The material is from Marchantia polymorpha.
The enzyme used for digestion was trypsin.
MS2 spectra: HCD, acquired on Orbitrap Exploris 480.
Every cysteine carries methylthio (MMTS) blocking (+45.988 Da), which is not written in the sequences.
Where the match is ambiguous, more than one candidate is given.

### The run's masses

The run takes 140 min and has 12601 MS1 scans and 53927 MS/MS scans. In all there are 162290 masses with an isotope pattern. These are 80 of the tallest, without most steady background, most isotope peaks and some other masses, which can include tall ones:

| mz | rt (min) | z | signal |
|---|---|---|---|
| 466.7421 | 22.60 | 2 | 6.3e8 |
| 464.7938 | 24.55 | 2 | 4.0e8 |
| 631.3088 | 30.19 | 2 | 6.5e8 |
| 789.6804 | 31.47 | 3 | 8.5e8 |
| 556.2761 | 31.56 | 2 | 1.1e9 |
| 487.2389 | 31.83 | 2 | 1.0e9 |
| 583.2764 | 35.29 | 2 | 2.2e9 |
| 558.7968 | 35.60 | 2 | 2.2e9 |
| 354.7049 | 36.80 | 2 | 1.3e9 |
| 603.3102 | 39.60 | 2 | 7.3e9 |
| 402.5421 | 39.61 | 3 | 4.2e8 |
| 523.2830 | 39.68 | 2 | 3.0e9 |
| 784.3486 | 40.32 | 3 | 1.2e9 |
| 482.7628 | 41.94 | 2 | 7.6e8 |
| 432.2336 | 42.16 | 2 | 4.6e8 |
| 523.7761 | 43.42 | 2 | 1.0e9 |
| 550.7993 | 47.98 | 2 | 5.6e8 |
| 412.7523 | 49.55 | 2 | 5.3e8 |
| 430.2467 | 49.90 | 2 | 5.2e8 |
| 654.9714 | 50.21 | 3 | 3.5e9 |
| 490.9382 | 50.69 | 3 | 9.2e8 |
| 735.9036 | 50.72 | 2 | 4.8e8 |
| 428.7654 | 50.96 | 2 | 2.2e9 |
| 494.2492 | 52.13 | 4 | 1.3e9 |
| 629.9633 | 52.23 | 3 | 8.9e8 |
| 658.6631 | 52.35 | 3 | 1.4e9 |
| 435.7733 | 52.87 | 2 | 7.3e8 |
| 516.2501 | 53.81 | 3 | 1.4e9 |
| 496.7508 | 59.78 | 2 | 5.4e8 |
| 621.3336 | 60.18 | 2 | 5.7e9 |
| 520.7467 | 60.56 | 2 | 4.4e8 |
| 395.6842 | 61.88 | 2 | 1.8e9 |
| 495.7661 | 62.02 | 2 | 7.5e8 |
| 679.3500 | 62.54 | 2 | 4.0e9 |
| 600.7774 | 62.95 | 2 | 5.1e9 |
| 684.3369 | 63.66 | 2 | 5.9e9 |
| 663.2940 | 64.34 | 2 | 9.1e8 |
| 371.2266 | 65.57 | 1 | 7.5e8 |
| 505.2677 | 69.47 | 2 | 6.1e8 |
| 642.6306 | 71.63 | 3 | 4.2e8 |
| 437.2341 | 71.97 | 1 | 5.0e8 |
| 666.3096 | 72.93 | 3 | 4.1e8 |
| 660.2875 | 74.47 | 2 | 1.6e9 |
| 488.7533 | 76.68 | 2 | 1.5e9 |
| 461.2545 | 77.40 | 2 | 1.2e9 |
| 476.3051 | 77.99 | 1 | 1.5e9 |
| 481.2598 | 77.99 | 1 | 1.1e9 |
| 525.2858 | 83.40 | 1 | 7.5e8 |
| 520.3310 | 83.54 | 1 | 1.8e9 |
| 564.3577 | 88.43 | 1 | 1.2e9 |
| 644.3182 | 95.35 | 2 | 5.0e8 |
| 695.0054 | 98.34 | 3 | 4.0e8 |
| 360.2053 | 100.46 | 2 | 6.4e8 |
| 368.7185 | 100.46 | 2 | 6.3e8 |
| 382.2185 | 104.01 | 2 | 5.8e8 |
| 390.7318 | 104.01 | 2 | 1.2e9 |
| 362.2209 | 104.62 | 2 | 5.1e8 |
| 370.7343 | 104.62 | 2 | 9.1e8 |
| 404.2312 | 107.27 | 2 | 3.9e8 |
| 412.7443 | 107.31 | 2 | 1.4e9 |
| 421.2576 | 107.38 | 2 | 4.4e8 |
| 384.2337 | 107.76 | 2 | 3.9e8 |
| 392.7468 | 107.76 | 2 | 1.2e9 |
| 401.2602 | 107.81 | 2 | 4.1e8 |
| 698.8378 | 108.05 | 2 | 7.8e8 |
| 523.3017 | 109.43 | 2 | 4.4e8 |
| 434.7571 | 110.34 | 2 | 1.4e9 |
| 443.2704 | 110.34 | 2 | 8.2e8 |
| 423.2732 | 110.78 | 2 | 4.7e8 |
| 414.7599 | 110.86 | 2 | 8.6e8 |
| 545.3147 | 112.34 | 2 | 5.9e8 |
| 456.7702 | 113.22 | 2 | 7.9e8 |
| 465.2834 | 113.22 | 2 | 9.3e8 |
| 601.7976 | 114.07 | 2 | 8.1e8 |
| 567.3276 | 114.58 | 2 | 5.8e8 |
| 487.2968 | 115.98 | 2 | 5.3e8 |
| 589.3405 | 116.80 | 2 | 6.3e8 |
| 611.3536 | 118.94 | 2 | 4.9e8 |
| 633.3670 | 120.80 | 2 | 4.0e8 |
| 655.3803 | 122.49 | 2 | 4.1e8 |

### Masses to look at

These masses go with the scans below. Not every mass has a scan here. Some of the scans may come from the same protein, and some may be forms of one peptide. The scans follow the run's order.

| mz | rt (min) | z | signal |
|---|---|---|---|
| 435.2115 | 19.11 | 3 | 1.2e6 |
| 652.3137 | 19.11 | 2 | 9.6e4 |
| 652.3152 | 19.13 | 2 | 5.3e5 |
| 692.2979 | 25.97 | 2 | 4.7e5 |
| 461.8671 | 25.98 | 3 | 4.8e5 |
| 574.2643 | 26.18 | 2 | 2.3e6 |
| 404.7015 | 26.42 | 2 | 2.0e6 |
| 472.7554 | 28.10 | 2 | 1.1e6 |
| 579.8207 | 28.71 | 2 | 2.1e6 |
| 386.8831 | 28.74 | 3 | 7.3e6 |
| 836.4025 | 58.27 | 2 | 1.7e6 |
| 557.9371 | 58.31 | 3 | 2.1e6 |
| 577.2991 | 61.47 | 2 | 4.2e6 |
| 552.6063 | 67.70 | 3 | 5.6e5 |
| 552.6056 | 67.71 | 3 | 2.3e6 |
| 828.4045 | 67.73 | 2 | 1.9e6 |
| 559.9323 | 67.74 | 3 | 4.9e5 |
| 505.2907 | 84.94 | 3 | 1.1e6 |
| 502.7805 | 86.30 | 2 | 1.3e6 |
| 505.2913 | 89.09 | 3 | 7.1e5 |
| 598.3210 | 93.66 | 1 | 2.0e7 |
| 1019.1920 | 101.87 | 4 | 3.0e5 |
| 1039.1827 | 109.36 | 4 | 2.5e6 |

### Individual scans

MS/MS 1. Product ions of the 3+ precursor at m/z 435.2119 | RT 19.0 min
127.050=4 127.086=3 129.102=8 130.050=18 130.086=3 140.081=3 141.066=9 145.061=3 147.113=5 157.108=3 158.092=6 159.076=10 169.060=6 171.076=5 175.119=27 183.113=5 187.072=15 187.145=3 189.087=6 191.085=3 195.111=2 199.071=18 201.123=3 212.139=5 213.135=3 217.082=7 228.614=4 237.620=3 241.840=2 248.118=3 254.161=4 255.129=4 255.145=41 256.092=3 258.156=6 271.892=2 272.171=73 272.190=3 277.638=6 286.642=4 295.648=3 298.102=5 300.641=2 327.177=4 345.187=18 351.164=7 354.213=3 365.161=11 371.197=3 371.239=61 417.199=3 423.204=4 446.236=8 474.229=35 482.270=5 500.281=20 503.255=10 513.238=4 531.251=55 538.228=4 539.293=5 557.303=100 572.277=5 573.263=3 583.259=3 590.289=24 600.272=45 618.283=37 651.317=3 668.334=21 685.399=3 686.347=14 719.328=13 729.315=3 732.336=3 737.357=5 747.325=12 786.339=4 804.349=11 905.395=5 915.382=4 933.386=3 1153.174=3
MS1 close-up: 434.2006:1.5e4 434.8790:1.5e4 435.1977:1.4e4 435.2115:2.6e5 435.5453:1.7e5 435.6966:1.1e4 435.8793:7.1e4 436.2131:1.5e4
Likeliest peptide: RTSEGSEGEVPR
How sure: very high, 99%
What each peak is: y1 +R at 175.119, y2 +P at 272.171, y3 +V at 371.239, y4 +E at 500.281, y5 +G at 557.303, y6 +E at 686.347, b2 +RT at 258.156, b3 +S at 345.187, b4 +E at 474.229, b4^2 at 237.620, b5 +G at 531.251, b6 +S at 618.283, b7 +E at 747.325, b8 +G at 804.349, b9 +E at 933.386, y1-H2O at 157.108, y1-NH3 at 158.092, y2-H2O at 254.161, y2-NH3 at 255.145, y3-NH3 at 354.213, y4-H2O at 482.270, y5-H2O at 539.293, y6-H2O at 668.334, b3-H2O at 327.177, b4-H2O^2 at 228.614, b5-H2O at 513.238, b6-H2O at 600.272, b6-H2O^2 at 300.641, b7-H2O at 729.315, b7-H2O^2 at 365.161, b8-H2O at 786.339, b9-H2O at 915.382, a4 at 446.236, a5 at 503.255, a6 at 590.289, a7 at 719.328, a9 at 905.395, internal GS-H2O at 127.050, internal GS at 145.061, internal EG-CO at 159.076, internal EG-H2O at 169.060, internal TS-H2O at 171.076, internal EG at 187.072, internal TS at 189.087, internal SE-H2O at 199.071, internal SE at 217.082

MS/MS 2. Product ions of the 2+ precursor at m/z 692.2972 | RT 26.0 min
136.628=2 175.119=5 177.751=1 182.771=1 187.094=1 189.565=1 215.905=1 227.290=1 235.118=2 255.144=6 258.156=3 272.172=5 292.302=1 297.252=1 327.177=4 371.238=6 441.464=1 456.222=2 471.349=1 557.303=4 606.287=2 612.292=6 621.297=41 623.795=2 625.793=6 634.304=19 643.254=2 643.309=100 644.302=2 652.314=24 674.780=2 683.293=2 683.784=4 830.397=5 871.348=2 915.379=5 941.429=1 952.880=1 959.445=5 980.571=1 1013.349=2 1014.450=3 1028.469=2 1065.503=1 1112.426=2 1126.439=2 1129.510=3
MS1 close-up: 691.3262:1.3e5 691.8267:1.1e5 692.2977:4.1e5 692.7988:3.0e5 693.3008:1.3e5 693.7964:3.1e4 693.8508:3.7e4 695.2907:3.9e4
Compared with scan 1, this peptide measures about 79.97 Da heavier. The peaks in common include scan 1's b2, y1, y2, y3 and y5. Moved by the same mass: that scan's b9 to 1013.349.
Likeliest peptide: RTS[Phospho]EGSEGEVPR
How sure: very high, 99%
What each peak is: y1 +R at 175.119, y2 +P at 272.172, y3 +V at 371.238, y5 +GE at 557.303, y8 +GSE at 830.397, y9 +E at 959.445, y10 +S[Phospho] at 1126.439, b2 +RT at 258.156, b9 at 1013.349, b10 +V at 1112.426, y2-NH3 at 255.144, y9-H2O at 941.429, y10-H3PO4 at 1028.469, y11-H3PO4 at 1129.510, b3-H3PO4 at 327.177, b4-H3PO4 at 456.222, b9-H3PO4 at 915.379, b10-H3PO4 at 1014.450, prec-H3PO4^2 at 643.309, prec-H2O^2 at 683.293, prec-NH3^2 at 683.784

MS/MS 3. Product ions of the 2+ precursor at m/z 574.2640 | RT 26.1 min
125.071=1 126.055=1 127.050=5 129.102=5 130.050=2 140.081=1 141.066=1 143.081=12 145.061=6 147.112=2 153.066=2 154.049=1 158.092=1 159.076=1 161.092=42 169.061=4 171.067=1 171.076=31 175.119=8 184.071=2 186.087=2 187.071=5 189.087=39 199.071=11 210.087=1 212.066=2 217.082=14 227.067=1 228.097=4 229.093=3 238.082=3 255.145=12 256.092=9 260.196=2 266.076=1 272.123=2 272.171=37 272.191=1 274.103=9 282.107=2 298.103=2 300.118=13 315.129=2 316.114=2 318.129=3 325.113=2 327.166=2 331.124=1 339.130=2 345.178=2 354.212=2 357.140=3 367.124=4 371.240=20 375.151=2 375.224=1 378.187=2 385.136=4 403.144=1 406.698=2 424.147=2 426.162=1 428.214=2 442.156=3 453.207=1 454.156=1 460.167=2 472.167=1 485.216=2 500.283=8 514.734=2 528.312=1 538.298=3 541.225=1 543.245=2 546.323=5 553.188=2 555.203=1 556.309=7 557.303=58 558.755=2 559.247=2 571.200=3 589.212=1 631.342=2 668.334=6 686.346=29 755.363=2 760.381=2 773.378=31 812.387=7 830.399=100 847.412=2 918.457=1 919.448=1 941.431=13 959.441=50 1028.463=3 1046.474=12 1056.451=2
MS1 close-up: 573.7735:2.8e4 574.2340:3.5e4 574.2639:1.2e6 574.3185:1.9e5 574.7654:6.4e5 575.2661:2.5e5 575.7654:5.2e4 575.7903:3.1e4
Relative to scan 1, this peptide measures about 156.10 Da lighter. Shared peaks include scan 1's y1, y2, y3, y4, y5 and y6. Shifted by that mass: scan 1's b3 to 189.087 (b2 here), b4 to 318.129 (b3 here), b5 to 375.151 (b4 here).
Likeliest peptide: TSEGSEGEVPR
How sure: very high, 99%
What each peak is: y1 +R at 175.119, y2 +P at 272.171, y3 +V at 371.240, y4 +E at 500.283, y5 +G at 557.303, y6 +E at 686.346, y7 +S at 773.378, y8 +G at 830.399, y9 +E at 959.441, y10 +S at 1046.474, b2 +TS at 189.087, b3 +E at 318.129, b4 +G at 375.151, y1-NH3 at 158.092, y2-NH3 at 255.145, y3-NH3 at 354.212, y6-H2O at 668.334, y7-H2O at 755.363, y7-H2O^2 at 378.187, y8-H2O at 812.387, y8-H2O^2 at 406.698, y9-H2O at 941.431, y10-H2O at 1028.463, y10-H2O^2 at 514.734, b2-H2O at 171.076, b3-H2O at 300.118, b4-H2O at 357.140, a2 at 161.092, internal GS-H2O at 127.050, internal GS at 145.061, internal EG-CO at 159.076, internal EG-H2O at 169.061, internal EG at 187.071, internal SE-H2O at 199.071, internal SE at 217.082, internal SEG-H2O at 256.092, internal SEG at 274.103, internal EGE-H2O at 298.103, internal EGE at 316.114, internal GSEG at 331.124, internal EGSE at 403.144

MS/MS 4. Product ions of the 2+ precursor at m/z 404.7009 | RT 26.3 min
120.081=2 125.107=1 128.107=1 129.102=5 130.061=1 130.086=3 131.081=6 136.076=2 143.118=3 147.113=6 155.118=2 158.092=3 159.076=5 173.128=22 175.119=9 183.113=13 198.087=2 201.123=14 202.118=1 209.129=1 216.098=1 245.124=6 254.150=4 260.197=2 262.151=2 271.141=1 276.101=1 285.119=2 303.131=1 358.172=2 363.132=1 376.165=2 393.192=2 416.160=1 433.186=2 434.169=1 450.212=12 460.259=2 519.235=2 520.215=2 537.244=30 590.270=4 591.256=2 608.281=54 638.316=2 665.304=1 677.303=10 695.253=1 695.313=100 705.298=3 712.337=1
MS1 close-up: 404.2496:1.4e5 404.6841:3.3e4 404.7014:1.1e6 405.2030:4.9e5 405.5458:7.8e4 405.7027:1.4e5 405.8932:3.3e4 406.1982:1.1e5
Likeliest peptide: ISASGMSR
How sure: very high, 99%
What each peak is: y1 +R at 175.119, y2 +S at 262.151, y3 +M at 393.192, y4 +G at 450.212, y5 +S at 537.244, y6 +A at 608.281, y7 +S at 695.313, b2 +IS at 201.123, y1-NH3 at 158.092, y2-NH3 at 245.124, y3-NH3 at 376.165, y4-NH3 at 433.186, y5-H2O at 519.235, y5-NH3 at 520.215, y6-H2O at 590.270, y6-NH3 at 591.256, y7-H2O at 677.303, b2-H2O at 183.113, b3-H2O at 254.150, a2 at 173.128, internal SA-CO at 131.081, internal SA at 159.076, internal ASG-H2O at 198.087, internal ASG at 216.098, internal SGM at 276.101, internal SASG at 303.131, internal SGMS at 363.132

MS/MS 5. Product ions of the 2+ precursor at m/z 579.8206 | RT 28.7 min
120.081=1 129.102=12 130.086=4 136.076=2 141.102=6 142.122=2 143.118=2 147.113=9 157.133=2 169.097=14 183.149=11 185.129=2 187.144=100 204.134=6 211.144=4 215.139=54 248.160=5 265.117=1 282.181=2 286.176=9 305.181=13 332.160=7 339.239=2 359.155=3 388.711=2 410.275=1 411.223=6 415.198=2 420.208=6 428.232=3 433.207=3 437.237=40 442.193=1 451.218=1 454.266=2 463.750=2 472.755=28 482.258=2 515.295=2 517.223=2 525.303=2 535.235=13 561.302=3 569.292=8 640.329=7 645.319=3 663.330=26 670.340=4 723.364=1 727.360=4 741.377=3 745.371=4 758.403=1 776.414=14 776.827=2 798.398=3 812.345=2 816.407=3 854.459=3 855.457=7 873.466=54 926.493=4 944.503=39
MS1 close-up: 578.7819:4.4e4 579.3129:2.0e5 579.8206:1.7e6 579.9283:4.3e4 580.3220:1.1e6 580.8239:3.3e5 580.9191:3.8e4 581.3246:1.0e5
Likeliest peptide: TIAPIKDDTGK
How sure: very high, 99%
What each peak is: y1 +K at 147.113, y2 +G at 204.134, y3 +T at 305.181, y4 +D at 420.208, y5 +D at 535.235, y6 +K at 663.330, y7 +I at 776.414, y7^2 at 388.711, y8 +P at 873.466, y8^2 at 437.237, y9 +A at 944.503, y9^2 at 472.755, b2 +TI at 215.139, b3 +A at 286.176, b8 at 854.459, y1-H2O at 129.102, y1-NH3 at 130.086, y5-H2O at 517.223, y6-H2O at 645.319, y7-H2O at 758.403, y8-H2O at 855.457, y8-H2O^2 at 428.232, y9-H2O at 926.493, y9-H2O^2 at 463.750, a2 at 187.144, internal AP-CO at 141.102, internal IA-CO at 157.133, internal AP at 169.097, internal PI-CO at 183.149, internal IA at 185.129, internal PI at 211.144, internal IAP at 282.181, internal PIK at 339.239, internal KDD at 359.155, internal APIK at 410.275, internal PIKD at 454.266, internal PIKDD at 569.292, internal PIKDDT at 670.340

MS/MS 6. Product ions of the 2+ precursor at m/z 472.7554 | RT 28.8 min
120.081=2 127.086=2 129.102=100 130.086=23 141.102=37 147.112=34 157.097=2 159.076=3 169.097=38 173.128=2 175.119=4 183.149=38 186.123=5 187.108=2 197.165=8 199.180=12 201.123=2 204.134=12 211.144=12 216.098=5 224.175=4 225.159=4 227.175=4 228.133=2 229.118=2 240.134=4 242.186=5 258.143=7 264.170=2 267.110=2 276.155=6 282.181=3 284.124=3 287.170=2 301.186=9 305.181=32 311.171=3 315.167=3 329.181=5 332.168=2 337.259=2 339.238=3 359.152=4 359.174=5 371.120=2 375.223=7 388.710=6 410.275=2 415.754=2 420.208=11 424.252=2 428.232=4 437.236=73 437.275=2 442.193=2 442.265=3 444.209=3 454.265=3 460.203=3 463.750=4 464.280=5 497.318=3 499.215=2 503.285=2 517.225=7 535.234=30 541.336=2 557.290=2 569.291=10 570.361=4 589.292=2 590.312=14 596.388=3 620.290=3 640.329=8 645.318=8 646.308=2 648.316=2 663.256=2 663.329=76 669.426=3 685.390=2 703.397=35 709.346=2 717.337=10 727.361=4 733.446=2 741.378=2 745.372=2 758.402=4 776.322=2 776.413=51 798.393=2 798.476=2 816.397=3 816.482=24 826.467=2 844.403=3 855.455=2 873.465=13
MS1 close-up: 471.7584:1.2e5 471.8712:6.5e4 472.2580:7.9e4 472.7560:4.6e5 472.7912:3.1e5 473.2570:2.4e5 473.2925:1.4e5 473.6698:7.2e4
Relative to scan 5, this peptide measures about 214.13 Da lighter. Shared peaks include scan 5's y3, y4, y5, y6, y7, y7^2, y8 and y8^2. Moved by the same mass: scan 5's b8 to 640.329 (b6 here).
Likeliest peptide: APIKDDTGK
How sure: very high, 99%
What each peak is: y1 +K at 147.112, y2 +G at 204.134, y3 +T at 305.181, y4 +D at 420.208, y5 +D at 535.234, y6 +K at 663.329, y6^2 at 332.168, y7 +I at 776.413, y7^2 at 388.710, y8 +P at 873.465, y8^2 at 437.236, b2 +AP at 169.097, b3 +I at 282.181, b4 +K at 410.275, b6 +DD at 640.329, b7 +T at 741.378, b8 +G at 798.393, y1-H2O at 129.102, y1-NH3 at 130.086, y2-H2O at 186.123, y2-NH3 at 187.108, y3-H2O at 287.170, y5-H2O at 517.225, y6-H2O at 645.318, y6-NH3 at 646.308, y7-H2O at 758.402, y8-H2O at 855.455, y8-H2O^2 at 428.232, b3-H2O at 264.170, a2 at 141.102, prec-H2O^2 at 463.750, internal TG at 159.076, internal PI-CO at 183.149, internal PI at 211.144, internal IK at 242.186, internal PIK at 339.238, internal PIKD at 454.265, internal KDDT at 460.203, internal PIKDD at 569.291

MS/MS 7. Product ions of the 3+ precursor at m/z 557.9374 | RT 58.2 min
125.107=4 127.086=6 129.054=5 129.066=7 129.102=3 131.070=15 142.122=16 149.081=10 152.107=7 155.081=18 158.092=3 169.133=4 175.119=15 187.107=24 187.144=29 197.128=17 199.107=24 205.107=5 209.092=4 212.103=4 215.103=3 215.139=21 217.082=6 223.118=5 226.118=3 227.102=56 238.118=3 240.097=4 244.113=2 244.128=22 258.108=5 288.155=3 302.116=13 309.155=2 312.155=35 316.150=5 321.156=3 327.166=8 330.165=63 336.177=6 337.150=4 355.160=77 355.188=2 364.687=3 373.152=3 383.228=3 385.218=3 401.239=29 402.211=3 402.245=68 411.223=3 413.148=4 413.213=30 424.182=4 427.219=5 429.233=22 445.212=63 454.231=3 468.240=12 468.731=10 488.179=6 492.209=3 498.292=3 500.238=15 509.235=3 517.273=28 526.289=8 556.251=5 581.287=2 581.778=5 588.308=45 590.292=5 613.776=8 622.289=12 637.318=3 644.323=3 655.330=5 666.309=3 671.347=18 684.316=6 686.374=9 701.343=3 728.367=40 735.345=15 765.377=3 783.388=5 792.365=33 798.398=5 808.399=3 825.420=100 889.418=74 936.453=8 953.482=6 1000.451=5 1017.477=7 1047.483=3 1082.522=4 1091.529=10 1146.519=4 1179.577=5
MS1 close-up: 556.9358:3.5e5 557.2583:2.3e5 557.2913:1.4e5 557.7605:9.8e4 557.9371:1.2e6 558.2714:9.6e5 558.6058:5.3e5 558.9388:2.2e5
Likeliest peptide: LTDVPEQPGM[Oxidation]ADGGLR
How sure: very high, 99%
What each peak is: y1 +R at 175.119, y4 +GGL at 402.245, y5 +D at 517.273, y6 +A at 588.308, y7 +M[Oxidation] at 735.345, y8 +G at 792.365, y9 +P at 889.418, y9^2 at 445.212, y10 +Q at 1017.477, y11 +E at 1146.519, y12^2 +P at 622.289, b2 +LT at 215.139, b3 +D at 330.165, b4 +V at 429.233, b5 +P at 526.289, b6 +E at 655.330, b7 +Q at 783.388, y1-NH3 at 158.092, y4-NH3 at 385.218, y7-CH4SO at 671.347, y8-CH4SO at 728.367, y9-CH4SO at 825.420, y9-CH4SO^2 at 413.213, y10-CH4SO at 953.482, y10-NH3 at 1000.451, y11-CH4SO at 1082.522, y12-CH4SO at 1179.577, y12-CH4SO^2 at 590.292, y12-NH3^2 at 613.776, b2-H2O at 197.128, b3-H2O at 312.155, b4-H2O at 411.223, b6-H2O at 637.318, b7-H2O at 765.377, b11-CH4SO at 1091.529, a2 at 187.144, a4 at 401.239, a5 at 498.292, internal PG-CO at 127.086, internal PG at 155.081, internal DV-CO at 187.107, internal PE-CO at 199.107, internal PE-H2O at 209.092, internal DV at 215.103, internal TD at 217.082, internal QP at 226.118, internal PE at 227.102, internal EQ-H2O at 240.097, internal EQ at 258.108, internal PGM[Oxidation] at 302.116, internal TDV at 316.150, internal PEQ-H2O at 337.150, internal PEQ at 355.160, internal PGM[Oxidation]A at 373.152, internal VPEQ at 454.231, internal PGM[Oxidation]AD at 488.179, internal PEQPG at 509.235

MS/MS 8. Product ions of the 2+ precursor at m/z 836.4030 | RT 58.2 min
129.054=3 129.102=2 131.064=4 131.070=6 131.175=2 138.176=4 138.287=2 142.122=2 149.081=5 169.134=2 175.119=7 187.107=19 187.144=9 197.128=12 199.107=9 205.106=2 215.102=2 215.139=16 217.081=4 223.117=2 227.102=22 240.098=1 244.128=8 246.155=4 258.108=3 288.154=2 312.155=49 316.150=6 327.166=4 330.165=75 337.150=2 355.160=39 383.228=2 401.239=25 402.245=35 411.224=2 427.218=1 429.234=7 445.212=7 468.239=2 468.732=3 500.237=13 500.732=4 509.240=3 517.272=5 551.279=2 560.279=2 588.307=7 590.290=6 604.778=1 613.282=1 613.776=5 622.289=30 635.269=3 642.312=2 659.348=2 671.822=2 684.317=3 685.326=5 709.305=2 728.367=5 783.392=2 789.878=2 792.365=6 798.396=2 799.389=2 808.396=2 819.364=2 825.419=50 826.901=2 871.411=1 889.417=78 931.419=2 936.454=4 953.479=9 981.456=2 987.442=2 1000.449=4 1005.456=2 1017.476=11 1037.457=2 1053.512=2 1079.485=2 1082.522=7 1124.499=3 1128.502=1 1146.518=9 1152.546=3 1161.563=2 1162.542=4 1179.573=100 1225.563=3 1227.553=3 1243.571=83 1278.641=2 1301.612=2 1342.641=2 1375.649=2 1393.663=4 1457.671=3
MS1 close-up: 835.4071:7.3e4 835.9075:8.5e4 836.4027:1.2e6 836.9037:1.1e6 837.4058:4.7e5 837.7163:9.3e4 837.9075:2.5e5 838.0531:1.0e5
The same neutral mass as scan 7, at another charge and at about the same time. The peaks in common include that scan's y5, y6, y8, y9, y9^2, y10, y11 and y12^2.
Likeliest peptide: LTDVPEQPGM[Oxidation]ADGGLR
How sure: very high, 99%
What each peak is: y1 +R at 175.119, y4 +GGL at 402.245, y5 +D at 517.272, y6 +A at 588.307, y8 +GM[Oxidation] at 792.365, y9 +P at 889.417, y9^2 at 445.212, y10 +Q at 1017.476, y10^2 at 509.240, y11 +E at 1146.518, y12 +P at 1243.571, y12^2 at 622.289, y13 +V at 1342.641, y13^2 at 671.822, y14 +D at 1457.671, b2 +LT at 215.139, b3 +D at 330.165, b4 +V at 429.234, b7 +PEQ at 783.392, y8-CH4SO at 728.367, y9-CH4SO at 825.419, y9-H2O at 871.411, y10-CH4SO at 953.479, y10-NH3 at 1000.449, y10-NH3^2 at 500.732, y11-CH4SO at 1082.522, y11-H2O at 1128.502, y12-CH4SO at 1179.573, y12-H2O at 1225.563, y12-CH4SO^2 at 590.290, y12-H2O^2 at 613.282, y12-NH3^2 at 613.776, y13-CH4SO at 1278.641, y14-CH4SO at 1393.663, b2-H2O at 197.128, b3-H2O at 312.155, b4-H2O at 411.224, a2 at 187.144, a4 at 401.239, internal DV-CO at 187.107, internal PE-CO at 199.107, internal DV at 215.102, internal TD at 217.081, internal PE at 227.102, internal EQ-H2O at 240.098, internal EQ at 258.108, internal TDV at 316.150, internal PEQ-H2O at 337.150, internal PEQ at 355.160

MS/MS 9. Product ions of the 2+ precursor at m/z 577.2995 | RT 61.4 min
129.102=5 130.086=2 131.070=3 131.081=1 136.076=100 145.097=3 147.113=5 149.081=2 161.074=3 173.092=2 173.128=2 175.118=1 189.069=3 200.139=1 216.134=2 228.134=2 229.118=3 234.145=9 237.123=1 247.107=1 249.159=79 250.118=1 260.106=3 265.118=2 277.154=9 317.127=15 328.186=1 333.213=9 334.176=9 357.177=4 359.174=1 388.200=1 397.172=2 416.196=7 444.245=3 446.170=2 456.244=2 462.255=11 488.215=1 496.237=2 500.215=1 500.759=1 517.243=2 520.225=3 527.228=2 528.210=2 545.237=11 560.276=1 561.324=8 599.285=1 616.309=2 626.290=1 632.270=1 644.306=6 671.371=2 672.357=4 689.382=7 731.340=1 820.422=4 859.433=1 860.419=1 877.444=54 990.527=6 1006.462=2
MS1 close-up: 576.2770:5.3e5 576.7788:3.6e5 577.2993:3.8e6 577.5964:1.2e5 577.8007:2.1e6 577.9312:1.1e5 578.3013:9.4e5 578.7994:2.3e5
Likeliest peptide: YIGMQVEVSK
How sure: very high, 99%
What each peak is: y1 +K at 147.113, y2 +S at 234.145, y3 +V at 333.213, y4 +E at 462.255, y5 +V at 561.324, y6 +Q at 689.382, y7 +M at 820.422, y8 +G at 877.444, y9 +I at 990.527, b2 +YI at 277.154, b3 +G at 334.176, y1-H2O at 129.102, y1-NH3 at 130.086, y2-H2O at 216.134, y4-H2O at 444.245, y6-H2O at 671.371, y6-NH3 at 672.357, y8-H2O at 859.433, y8-NH3 at 860.419, a2 at 249.159, internal GM-CO at 161.074, internal GM at 189.069, internal QV-CO at 200.139, internal QV at 228.134, internal VE at 229.118, internal MQ at 260.106, internal GMQ at 317.127, internal VEV at 328.186, internal QVE at 357.177, internal MQV at 359.174, internal GMQV at 416.196, internal QVEV at 456.244, internal MQVE at 488.215, immonium Y at 136.076

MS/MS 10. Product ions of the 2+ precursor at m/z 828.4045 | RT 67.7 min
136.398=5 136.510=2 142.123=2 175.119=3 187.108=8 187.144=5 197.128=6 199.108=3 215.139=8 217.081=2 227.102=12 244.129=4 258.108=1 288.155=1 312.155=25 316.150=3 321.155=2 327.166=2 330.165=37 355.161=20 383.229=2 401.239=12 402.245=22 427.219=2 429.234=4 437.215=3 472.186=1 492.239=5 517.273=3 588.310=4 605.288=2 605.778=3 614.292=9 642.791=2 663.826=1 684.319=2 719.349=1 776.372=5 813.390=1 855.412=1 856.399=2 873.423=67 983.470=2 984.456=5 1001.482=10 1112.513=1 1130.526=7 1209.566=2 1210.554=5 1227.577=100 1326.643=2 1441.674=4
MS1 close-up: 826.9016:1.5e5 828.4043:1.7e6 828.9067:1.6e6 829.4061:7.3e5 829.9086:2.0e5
Against scan 7, the neutral mass is about 16.00 Da lighter. Shared peaks include that scan's b2, b3, b4, y1, y4, y5 and y6. Shifted by that mass, divided by the ion's charge: scan 7's y7 to 719.349, y8 to 776.372, y9 to 873.423, y9^2 to 437.215, y10 to 1001.482.
Likeliest peptide: LTDVPEQPGMADGGLR
How sure: very high, 99%
What each peak is: y1 +R at 175.119, y4 +GGL at 402.245, y5 +D at 517.273, y6 +A at 588.310, y7 +M at 719.349, y8 +G at 776.372, y9 +P at 873.423, y9^2 at 437.215, y10 +Q at 1001.482, y11 +E at 1130.526, y12 +P at 1227.577, y12^2 at 614.292, y13 +V at 1326.643, y13^2 at 663.826, y14 +D at 1441.674, b2 +LT at 215.139, b3 +D at 330.165, b4 +V at 429.234, y9-H2O at 855.412, y9-NH3 at 856.399, y10-H2O at 983.470, y10-NH3 at 984.456, y10-H2O^2 at 492.239, y11-H2O at 1112.513, y12-H2O at 1209.566, y12-NH3 at 1210.554, y12-H2O^2 at 605.288, y12-NH3^2 at 605.778, b2-H2O at 197.128, b3-H2O at 312.155, a2 at 187.144, a4 at 401.239, internal PE-CO at 199.108, internal TD at 217.081, internal PE at 227.102, internal EQ at 258.108, internal TDV at 316.150, internal PEQ at 355.161, internal PGMAD at 472.186

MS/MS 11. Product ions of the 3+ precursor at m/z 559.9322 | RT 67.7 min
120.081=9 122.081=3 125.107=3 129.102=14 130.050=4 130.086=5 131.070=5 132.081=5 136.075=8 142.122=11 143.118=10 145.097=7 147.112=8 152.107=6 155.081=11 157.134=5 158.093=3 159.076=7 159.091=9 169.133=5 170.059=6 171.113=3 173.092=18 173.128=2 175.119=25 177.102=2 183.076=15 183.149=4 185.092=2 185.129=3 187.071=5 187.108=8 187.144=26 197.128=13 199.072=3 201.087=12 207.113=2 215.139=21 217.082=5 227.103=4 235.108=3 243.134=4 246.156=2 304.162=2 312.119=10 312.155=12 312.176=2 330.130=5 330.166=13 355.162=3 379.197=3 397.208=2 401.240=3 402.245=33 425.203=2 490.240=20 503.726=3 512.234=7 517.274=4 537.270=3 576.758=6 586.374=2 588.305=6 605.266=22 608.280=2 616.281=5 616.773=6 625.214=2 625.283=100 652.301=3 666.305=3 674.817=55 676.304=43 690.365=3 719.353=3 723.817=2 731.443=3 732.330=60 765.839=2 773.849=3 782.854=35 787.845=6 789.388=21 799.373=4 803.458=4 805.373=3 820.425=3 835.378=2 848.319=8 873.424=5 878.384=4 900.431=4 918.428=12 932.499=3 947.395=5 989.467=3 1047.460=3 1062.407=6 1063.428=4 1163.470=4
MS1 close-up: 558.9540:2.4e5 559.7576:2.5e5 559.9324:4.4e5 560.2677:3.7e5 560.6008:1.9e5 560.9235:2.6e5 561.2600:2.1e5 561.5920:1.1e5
Against scan 10, this peptide measures about 21.98 Da heavier. Shared peaks include that scan's b2, b3, y1, y4, y5, y6, y7 and y9. Moved by the same mass, divided by the ion's charge: that scan's y12^2 to 625.283, y13^2 to 674.817.
Likeliest peptide: LTDVPEQPGMADGGLR with a sodium ion in place of a proton (+21.982 Da) (unlocalised)
How sure: high, 90%
What each peak is: y1 +R at 175.119, y4 +GGL at 402.245, y5 +D at 517.274, y6 +A at 588.305, y7 +M at 719.353, y9 +PG at 873.424, y11^2 +E[Cation:Na]Q at 576.758, y12^2 +P at 625.283, y13^2 +V at 674.817, y14^2 +D at 732.330, y15^2 +T at 782.854, b2 +LT at 215.139, b3 +D at 330.166, b7 at 805.373, y1-NH3 at 158.093, y12-H2O^2 at 616.281, y12-NH3^2 at 616.773, y13-NH3^2 at 666.305, y14-NH3^2 at 723.817, y15-H2O^2 at 773.849, b2-H2O at 197.128, b3-H2O at 312.155, a2 at 187.144, internal GL-CO at 143.118, internal PG at 155.081, internal AD-CO at 159.076, internal GL at 171.113, internal AD at 187.071, internal TD-H2O at 199.072, internal TD at 217.082

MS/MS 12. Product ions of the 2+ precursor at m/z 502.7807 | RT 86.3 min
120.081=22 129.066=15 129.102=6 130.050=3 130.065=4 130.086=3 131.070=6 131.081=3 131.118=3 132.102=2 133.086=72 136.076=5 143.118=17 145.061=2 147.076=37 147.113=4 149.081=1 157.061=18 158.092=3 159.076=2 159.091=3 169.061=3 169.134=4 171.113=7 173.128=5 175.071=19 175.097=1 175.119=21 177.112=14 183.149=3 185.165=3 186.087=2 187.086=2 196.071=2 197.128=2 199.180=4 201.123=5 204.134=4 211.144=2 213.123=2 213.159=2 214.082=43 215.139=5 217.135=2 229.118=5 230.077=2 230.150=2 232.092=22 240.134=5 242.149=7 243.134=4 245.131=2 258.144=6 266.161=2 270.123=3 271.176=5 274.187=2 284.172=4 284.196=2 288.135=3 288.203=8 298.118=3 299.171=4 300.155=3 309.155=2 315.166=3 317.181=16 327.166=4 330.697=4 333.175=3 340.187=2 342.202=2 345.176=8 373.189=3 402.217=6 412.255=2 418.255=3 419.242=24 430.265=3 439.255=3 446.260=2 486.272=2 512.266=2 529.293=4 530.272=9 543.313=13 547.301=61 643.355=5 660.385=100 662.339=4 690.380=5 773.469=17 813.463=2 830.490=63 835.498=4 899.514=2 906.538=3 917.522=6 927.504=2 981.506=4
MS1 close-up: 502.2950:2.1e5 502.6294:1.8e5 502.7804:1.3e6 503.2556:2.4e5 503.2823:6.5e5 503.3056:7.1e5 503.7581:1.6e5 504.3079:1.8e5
Likeliest peptide: SSGLLQMLR
How sure: very high, 99%
What each peak is: y1 +R at 175.119, y2 +L at 288.203, y3 +M at 419.242, y4 +Q at 547.301, y5 +L at 660.385, y5^2 at 330.697, y6 +L at 773.469, y7 +G at 830.490, y8 +S at 917.522, b2 +SS at 175.071, b3 +G at 232.092, b4 +L at 345.176, y1-NH3 at 158.092, y2-NH3 at 271.176, y3-NH3 at 402.217, y4-H2O at 529.293, y4-NH3 at 530.272, y5-NH3 at 643.355, y7-NH3 at 813.463, y8-H2O at 899.514, b2-H2O at 157.061, b3-H2O at 214.082, b4-H2O at 327.166, a2 at 147.076, a4 at 317.181, internal GL-CO at 143.118, internal SG at 145.061, internal GL at 171.113, internal ML-CO at 217.135, internal SGL-H2O at 240.134, internal LQ at 242.149, internal ML at 245.131, internal SGL at 258.144, internal GLL at 284.196, internal LQM at 373.189, internal GLLQ at 412.255, internal LLQM at 486.272

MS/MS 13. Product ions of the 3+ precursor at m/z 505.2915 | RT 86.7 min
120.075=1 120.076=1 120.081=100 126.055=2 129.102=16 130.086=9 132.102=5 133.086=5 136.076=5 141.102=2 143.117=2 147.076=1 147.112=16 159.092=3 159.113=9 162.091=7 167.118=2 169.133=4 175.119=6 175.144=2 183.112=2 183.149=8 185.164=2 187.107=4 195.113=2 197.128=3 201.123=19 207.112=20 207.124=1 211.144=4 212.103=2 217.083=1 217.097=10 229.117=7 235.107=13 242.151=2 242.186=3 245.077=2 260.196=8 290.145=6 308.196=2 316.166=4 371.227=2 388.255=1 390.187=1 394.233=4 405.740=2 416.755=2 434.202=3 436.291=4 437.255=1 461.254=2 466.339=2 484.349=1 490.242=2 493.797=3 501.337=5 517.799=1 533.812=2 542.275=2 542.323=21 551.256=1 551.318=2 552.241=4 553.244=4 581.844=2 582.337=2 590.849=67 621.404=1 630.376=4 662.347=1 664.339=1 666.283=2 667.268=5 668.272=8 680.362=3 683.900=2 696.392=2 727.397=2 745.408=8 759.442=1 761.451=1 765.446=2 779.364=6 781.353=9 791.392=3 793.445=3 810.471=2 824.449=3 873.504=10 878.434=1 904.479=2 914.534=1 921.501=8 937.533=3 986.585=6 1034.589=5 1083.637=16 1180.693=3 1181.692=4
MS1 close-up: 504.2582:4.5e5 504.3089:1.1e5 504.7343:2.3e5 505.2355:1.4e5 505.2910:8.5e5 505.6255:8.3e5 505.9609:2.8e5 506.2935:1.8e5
Likeliest peptide: FSVPPLKDELQLK
How sure: very high, 99%
What each peak is: y1 +K at 147.112, y2 +L at 260.196, y3 +Q at 388.255, y4 +L at 501.337, y5 +E at 630.376, y6 +D at 745.408, y7 +K at 873.504, y7^2 at 437.255, y8 +L at 986.585, y8^2 at 493.797, y9 +P at 1083.637, y9^2 at 542.323, y10 +P at 1180.693, y10^2 at 590.849, y10^3 at 394.233, y12^2 +SV at 683.900, b2 +FS at 235.107, y1-H2O at 129.102, y1-NH3 at 130.086, y2-H2O at 242.186, y3-NH3 at 371.227, y6-H2O at 727.397, y9-NH3^2 at 533.812, y10-H2O^2 at 581.844, y10-NH3^2 at 582.337, b2-H2O at 217.097, b3-H2O at 316.166, a2 at 207.112, internal SV-CO at 159.113, internal PP-CO at 167.118, internal VP-CO at 169.133, internal PL-CO at 183.149, internal SV at 187.107, internal PP at 195.113, internal VP at 197.128, internal PL at 211.144, internal DE-CO at 217.083, internal LQ at 242.151, internal DE at 245.077, internal PPL at 308.196, internal PPLK at 436.291, internal PPLKD at 551.318, internal PPLKDE at 680.362, internal PLKDEL at 696.392, immonium F at 120.081, y10 iso1 at 1181.692

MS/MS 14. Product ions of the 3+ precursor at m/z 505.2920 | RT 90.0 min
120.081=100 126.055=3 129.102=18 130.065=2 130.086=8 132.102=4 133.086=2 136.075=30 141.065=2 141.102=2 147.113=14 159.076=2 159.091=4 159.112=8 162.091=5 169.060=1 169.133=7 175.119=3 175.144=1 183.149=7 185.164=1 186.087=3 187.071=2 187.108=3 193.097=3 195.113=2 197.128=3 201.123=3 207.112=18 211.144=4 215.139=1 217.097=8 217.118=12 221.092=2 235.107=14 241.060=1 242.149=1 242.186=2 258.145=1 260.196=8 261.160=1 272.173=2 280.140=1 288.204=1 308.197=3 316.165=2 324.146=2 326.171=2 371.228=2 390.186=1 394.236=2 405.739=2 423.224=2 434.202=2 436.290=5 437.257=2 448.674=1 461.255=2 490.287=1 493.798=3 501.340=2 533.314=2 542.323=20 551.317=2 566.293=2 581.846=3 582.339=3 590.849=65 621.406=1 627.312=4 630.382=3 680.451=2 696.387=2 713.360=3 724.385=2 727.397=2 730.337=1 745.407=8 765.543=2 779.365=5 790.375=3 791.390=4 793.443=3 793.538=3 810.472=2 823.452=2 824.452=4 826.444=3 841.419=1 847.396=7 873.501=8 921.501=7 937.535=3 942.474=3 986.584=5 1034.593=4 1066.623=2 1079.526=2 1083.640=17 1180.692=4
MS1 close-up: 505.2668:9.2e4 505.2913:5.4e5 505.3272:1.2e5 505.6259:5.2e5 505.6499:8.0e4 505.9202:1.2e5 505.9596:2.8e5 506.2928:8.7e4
Same precursor as scan 13, but 3 min later. Recurring here: scan 13's y7^2, y8, y8^2, y9, y9^2, y10, y10^2 and y10^3.
Likeliest peptide: FSVPPLKDELQLK
How sure: very high, 99%
What each peak is: y1 +K at 147.113, y2 +L at 260.196, y4 +LQ at 501.340, y5 +E at 630.382, y6 +D at 745.407, y7 +K at 873.501, y7^2 at 437.257, y8 +L at 986.584, y8^2 at 493.798, y9 +P at 1083.640, y9^2 at 542.323, y10 +P at 1180.692, y10^2 at 590.849, y10^3 at 394.236, b2 +FS at 235.107, y1-H2O at 129.102, y1-NH3 at 130.086, y2-H2O at 242.186, y3-NH3 at 371.228, y6-H2O at 727.397, y9-H2O^2 at 533.314, y10-H2O^2 at 581.846, y10-NH3^2 at 582.339, b2-H2O at 217.097, b3-H2O at 316.165, a2 at 207.112, internal SV-CO at 159.112, internal VP-CO at 169.133, internal PL-CO at 183.149, internal SV at 187.108, internal PP at 195.113, internal VP at 197.128, internal PL at 211.144, internal LQ at 242.149, internal PPL at 308.197, internal PPLK at 436.290, internal PPLKD at 551.317, internal PLKDEL at 696.387, immonium F at 120.081

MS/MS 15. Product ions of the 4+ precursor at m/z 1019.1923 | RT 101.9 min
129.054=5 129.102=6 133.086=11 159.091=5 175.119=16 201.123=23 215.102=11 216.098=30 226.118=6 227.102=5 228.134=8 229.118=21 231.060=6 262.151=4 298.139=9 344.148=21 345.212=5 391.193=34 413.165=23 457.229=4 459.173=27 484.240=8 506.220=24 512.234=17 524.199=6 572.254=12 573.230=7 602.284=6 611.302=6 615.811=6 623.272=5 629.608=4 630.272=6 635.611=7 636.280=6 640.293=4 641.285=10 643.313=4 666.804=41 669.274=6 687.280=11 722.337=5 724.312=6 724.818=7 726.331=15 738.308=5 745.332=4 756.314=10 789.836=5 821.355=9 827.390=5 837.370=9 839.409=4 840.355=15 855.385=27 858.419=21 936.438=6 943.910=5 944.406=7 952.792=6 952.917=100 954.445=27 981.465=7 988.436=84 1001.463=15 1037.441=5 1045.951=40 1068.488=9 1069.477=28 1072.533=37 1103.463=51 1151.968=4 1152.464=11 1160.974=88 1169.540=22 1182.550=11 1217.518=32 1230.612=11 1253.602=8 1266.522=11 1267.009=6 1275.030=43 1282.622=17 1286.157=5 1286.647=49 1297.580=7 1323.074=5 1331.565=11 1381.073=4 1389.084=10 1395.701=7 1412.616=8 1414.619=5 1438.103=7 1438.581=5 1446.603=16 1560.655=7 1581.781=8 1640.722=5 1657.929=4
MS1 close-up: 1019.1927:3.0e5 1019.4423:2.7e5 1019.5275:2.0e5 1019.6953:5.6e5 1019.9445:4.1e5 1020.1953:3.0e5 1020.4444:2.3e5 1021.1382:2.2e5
Likeliest peptide: SQQPEADVVDIDDLDLDDDAPQTMDERPESIDDSER
How sure: very high, 99%
What each peak is: y1 +R at 175.119, y3 +SE at 391.193, y4 +D at 506.220, y7 +SID at 821.355, y10^2 +RPE at 602.284, y11^2 +E at 666.804, y12^2 +D at 724.312, y13^2 +M at 789.836, y14^2 +T at 840.355, y16^2 +PQ at 952.917, y16^3 at 635.611, y17^2 +A at 988.436, y18^2 +D at 1045.951, y19^2 +D at 1103.463, y20^2 +D at 1160.974, y21^2 +L at 1217.518, y22^2 +D at 1275.030, y23^2 +L at 1331.565, y24^2 +D at 1389.084, y25^2 +D at 1446.603, y27^2 +DI at 1560.655, b2 +SQ at 216.098, b6 at 641.285, b7 +D at 756.314, b8 +V at 855.385, b9 +V at 954.445, b10 +D at 1069.477, b12 +ID at 1297.580, b13 +D at 1412.616, b15 +LD at 1640.722, y16-H2O^2 at 943.910, y16-NH3^2 at 944.406, y18-NH3^2 at 1037.441, y20-H2O^2 at 1151.968, y20-NH3^2 at 1152.464, y22-NH3^2 at 1266.522, b6-H2O at 623.272, b7-H2O at 738.308, b8-H2O at 837.370, b9-H2O at 936.438, a8 at 827.390, internal SI at 201.123, internal DV at 215.102, internal QP at 226.118, internal PE at 227.102, internal DI at 229.118, internal DD at 231.060, internal PEA at 298.139, internal PEAD at 413.165, internal IDDL at 457.229, internal DIDD at 459.173, internal PEADV at 512.234, internal PQTMD at 573.230, internal PEADVV at 611.302, y12^2 iso1 at 724.818

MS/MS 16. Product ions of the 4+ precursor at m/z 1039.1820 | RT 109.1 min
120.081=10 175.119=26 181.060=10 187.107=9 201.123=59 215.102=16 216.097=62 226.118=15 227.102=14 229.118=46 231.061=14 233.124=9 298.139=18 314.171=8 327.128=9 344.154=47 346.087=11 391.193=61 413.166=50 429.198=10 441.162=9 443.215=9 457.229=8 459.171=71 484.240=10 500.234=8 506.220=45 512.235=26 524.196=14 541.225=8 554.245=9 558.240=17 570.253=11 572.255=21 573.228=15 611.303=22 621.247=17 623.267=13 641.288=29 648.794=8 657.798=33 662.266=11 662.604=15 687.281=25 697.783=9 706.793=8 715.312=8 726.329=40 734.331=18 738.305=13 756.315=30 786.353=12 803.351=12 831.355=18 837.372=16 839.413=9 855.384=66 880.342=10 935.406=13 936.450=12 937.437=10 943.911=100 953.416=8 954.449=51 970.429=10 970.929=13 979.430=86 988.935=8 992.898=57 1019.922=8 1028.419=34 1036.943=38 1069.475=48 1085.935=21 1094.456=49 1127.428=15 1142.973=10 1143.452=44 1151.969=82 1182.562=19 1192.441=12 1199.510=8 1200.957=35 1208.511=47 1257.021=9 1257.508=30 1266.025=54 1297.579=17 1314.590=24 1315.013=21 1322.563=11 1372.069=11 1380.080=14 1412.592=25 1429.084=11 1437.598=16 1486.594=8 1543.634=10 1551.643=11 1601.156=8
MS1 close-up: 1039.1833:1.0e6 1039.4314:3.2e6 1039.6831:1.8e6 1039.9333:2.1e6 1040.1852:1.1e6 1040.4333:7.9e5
Against scan 15, the neutral mass is about 79.96 Da heavier. Shared peaks include that scan's b7, b8, b9, b10, b12, y1, y3 and y4. Moved by the same mass, divided by the ion's charge: that scan's y11^2 to 706.793, y14^2 to 880.342, y16^2 to 992.898, y16^3 to 662.266, y17^2 to 1028.419.
Likeliest peptide: SQQPEADVVDIDDLDLDDDAPQTMDERPES[Phospho]IDDSER
How sure: very high, 99%
What each peak is: y1 +R at 175.119, y3 +SE at 391.193, y4 +D at 506.220, y5 +D at 621.247, y6 +I at 734.331, y9 +PES[Phospho] at 1127.428, y11^2 +ER at 706.793, y14^2 +TMD at 880.342, y16^2 +PQ at 992.898, y16^3 at 662.266, y17^2 +A at 1028.419, y18^2 +D at 1085.935, y19^2 +D at 1143.452, y20^2 +D at 1200.957, y21^2 +L at 1257.508, y22^2 +D at 1315.013, y24^2 +DL at 1429.084, y25^2 +D at 1486.594, b2 +SQ at 216.097, b3 +Q at 344.154, b5 +PE at 570.253, b6 +A at 641.288, b7 +D at 756.315, b8 +V at 855.384, b9 +V at 954.449, b10 +D at 1069.475, b11 +I at 1182.562, b12 +D at 1297.579, y7-H3PO4 at 803.351, y11-H3PO4 at 1314.590, y11-H3PO4^2 at 657.798, y11-H2O^2 at 697.783, y12-H3PO4^2 at 715.312, y14-H3PO4^2 at 831.355, y16-H3PO4^2 at 943.911, y17-H3PO4^2 at 979.430, y18-H3PO4^2 at 1036.943, y19-H3PO4^2 at 1094.456, y20-H3PO4^2 at 1151.969, y20-NH3^2 at 1192.441, y21-H3PO4^2 at 1208.511, y22-H3PO4^2 at 1266.025, y23-H3PO4^2 at 1322.563, y24-H3PO4^2 at 1380.080, y25-H3PO4^2 at 1437.598, y27-H3PO4^2 at 1551.643, b3-NH3 at 327.128, b7-H2O at 738.305, b8-H2O at 837.372, b9-H2O at 936.450, b9-NH3 at 937.437, internal DV-CO at 187.107, internal DI-CO at 201.123, internal DV at 215.102, internal QP at 226.118, internal PE at 227.102, internal DI at 229.118, internal DD at 231.061, internal PEA at 298.139, internal DVV at 314.171, internal DDD at 346.087, internal PEAD at 413.166, internal DVVD at 429.198, internal VDID at 443.215, internal IDDL at 457.229, internal DIDD at 459.171, internal PEADV at 512.235, internal PEADVV at 611.303, y16^3 iso1 at 662.604

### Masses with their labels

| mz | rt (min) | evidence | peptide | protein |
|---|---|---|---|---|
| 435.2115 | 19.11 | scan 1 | RTSEGSEGEVPR | non-specific serine/threonine protein kinase (A0A176WSA1) |
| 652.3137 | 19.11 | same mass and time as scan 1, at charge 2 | RTSEGSEGEVPR | non-specific serine/threonine protein kinase (A0A176WSA1) |
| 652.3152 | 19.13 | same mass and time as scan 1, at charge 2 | RTSEGSEGEVPR | non-specific serine/threonine protein kinase (A0A176WSA1) |
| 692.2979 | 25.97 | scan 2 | RTS[Phospho]EGSEGEVPR | non-specific serine/threonine protein kinase (A0A176WSA1) |
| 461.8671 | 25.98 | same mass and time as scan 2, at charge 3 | RTS[Phospho]EGSEGEVPR | non-specific serine/threonine protein kinase (A0A176WSA1) |
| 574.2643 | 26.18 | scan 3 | TSEGSEGEVPR | non-specific serine/threonine protein kinase (A0A176WSA1) |
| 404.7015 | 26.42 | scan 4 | ISASGMSR | non-specific serine/threonine protein kinase (A0A176WSA1) |
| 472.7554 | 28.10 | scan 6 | APIKDDTGK | non-specific serine/threonine protein kinase (A0A176WSA1) |
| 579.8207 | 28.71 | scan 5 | TIAPIKDDTGK | non-specific serine/threonine protein kinase (A0A176WSA1) |
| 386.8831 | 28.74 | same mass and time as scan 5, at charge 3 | TIAPIKDDTGK | non-specific serine/threonine protein kinase (A0A176WSA1) |
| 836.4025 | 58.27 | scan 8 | LTDVPEQPGM[Oxidation]ADGGLR | non-specific serine/threonine protein kinase (A0A176WSA1) |
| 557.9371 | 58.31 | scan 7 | LTDVPEQPGM[Oxidation]ADGGLR | non-specific serine/threonine protein kinase (A0A176WSA1) |
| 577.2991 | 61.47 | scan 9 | YIGMQVEVSK | non-specific serine/threonine protein kinase (A0A176WSA1) |
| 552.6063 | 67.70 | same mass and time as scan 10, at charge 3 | LTDVPEQPGMADGGLR | non-specific serine/threonine protein kinase (A0A176WSA1) |
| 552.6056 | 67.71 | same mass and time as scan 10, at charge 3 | LTDVPEQPGMADGGLR | non-specific serine/threonine protein kinase (A0A176WSA1) |
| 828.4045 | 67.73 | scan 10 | LTDVPEQPGMADGGLR | non-specific serine/threonine protein kinase (A0A176WSA1) |
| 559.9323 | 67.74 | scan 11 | LTDVPEQPGMADGGLR with a sodium ion in place of a proton (+21.982 Da); the site is not settled | non-specific serine/threonine protein kinase (A0A176WSA1) |
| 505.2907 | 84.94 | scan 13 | FSVPPLKDELQLK | non-specific serine/threonine protein kinase (A0A176WSA1) |
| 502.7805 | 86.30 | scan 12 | SSGLLQMLR | non-specific serine/threonine protein kinase (A0A176WSA1) |
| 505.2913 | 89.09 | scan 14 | FSVPPLKDELQLK | non-specific serine/threonine protein kinase (A0A176WSA1) |
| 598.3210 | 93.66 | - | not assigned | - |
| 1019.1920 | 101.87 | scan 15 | SQQPEADVVDIDDLDLDDDAPQTMDERPESIDDSER | non-specific serine/threonine protein kinase (A0A176WSA1) |
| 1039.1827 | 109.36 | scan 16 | SQQPEADVVDIDDLDLDDDAPQTMDERPES[Phospho]IDDSER | non-specific serine/threonine protein kinase (A0A176WSA1) |

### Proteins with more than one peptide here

- Scans 1, 2, 3, 4, 5, 6, 7, 8, 9, 10, 11, 12, 13, 14, 15 and 16: 10 peptides of non-specific serine/threonine protein kinase (AXG93_2587s1380, A0A176WSA1). These scans cover residues 258-277, 373-383, 387-396, 457-469, 502-517, 525-533 and 537-572 of its 1115 residues.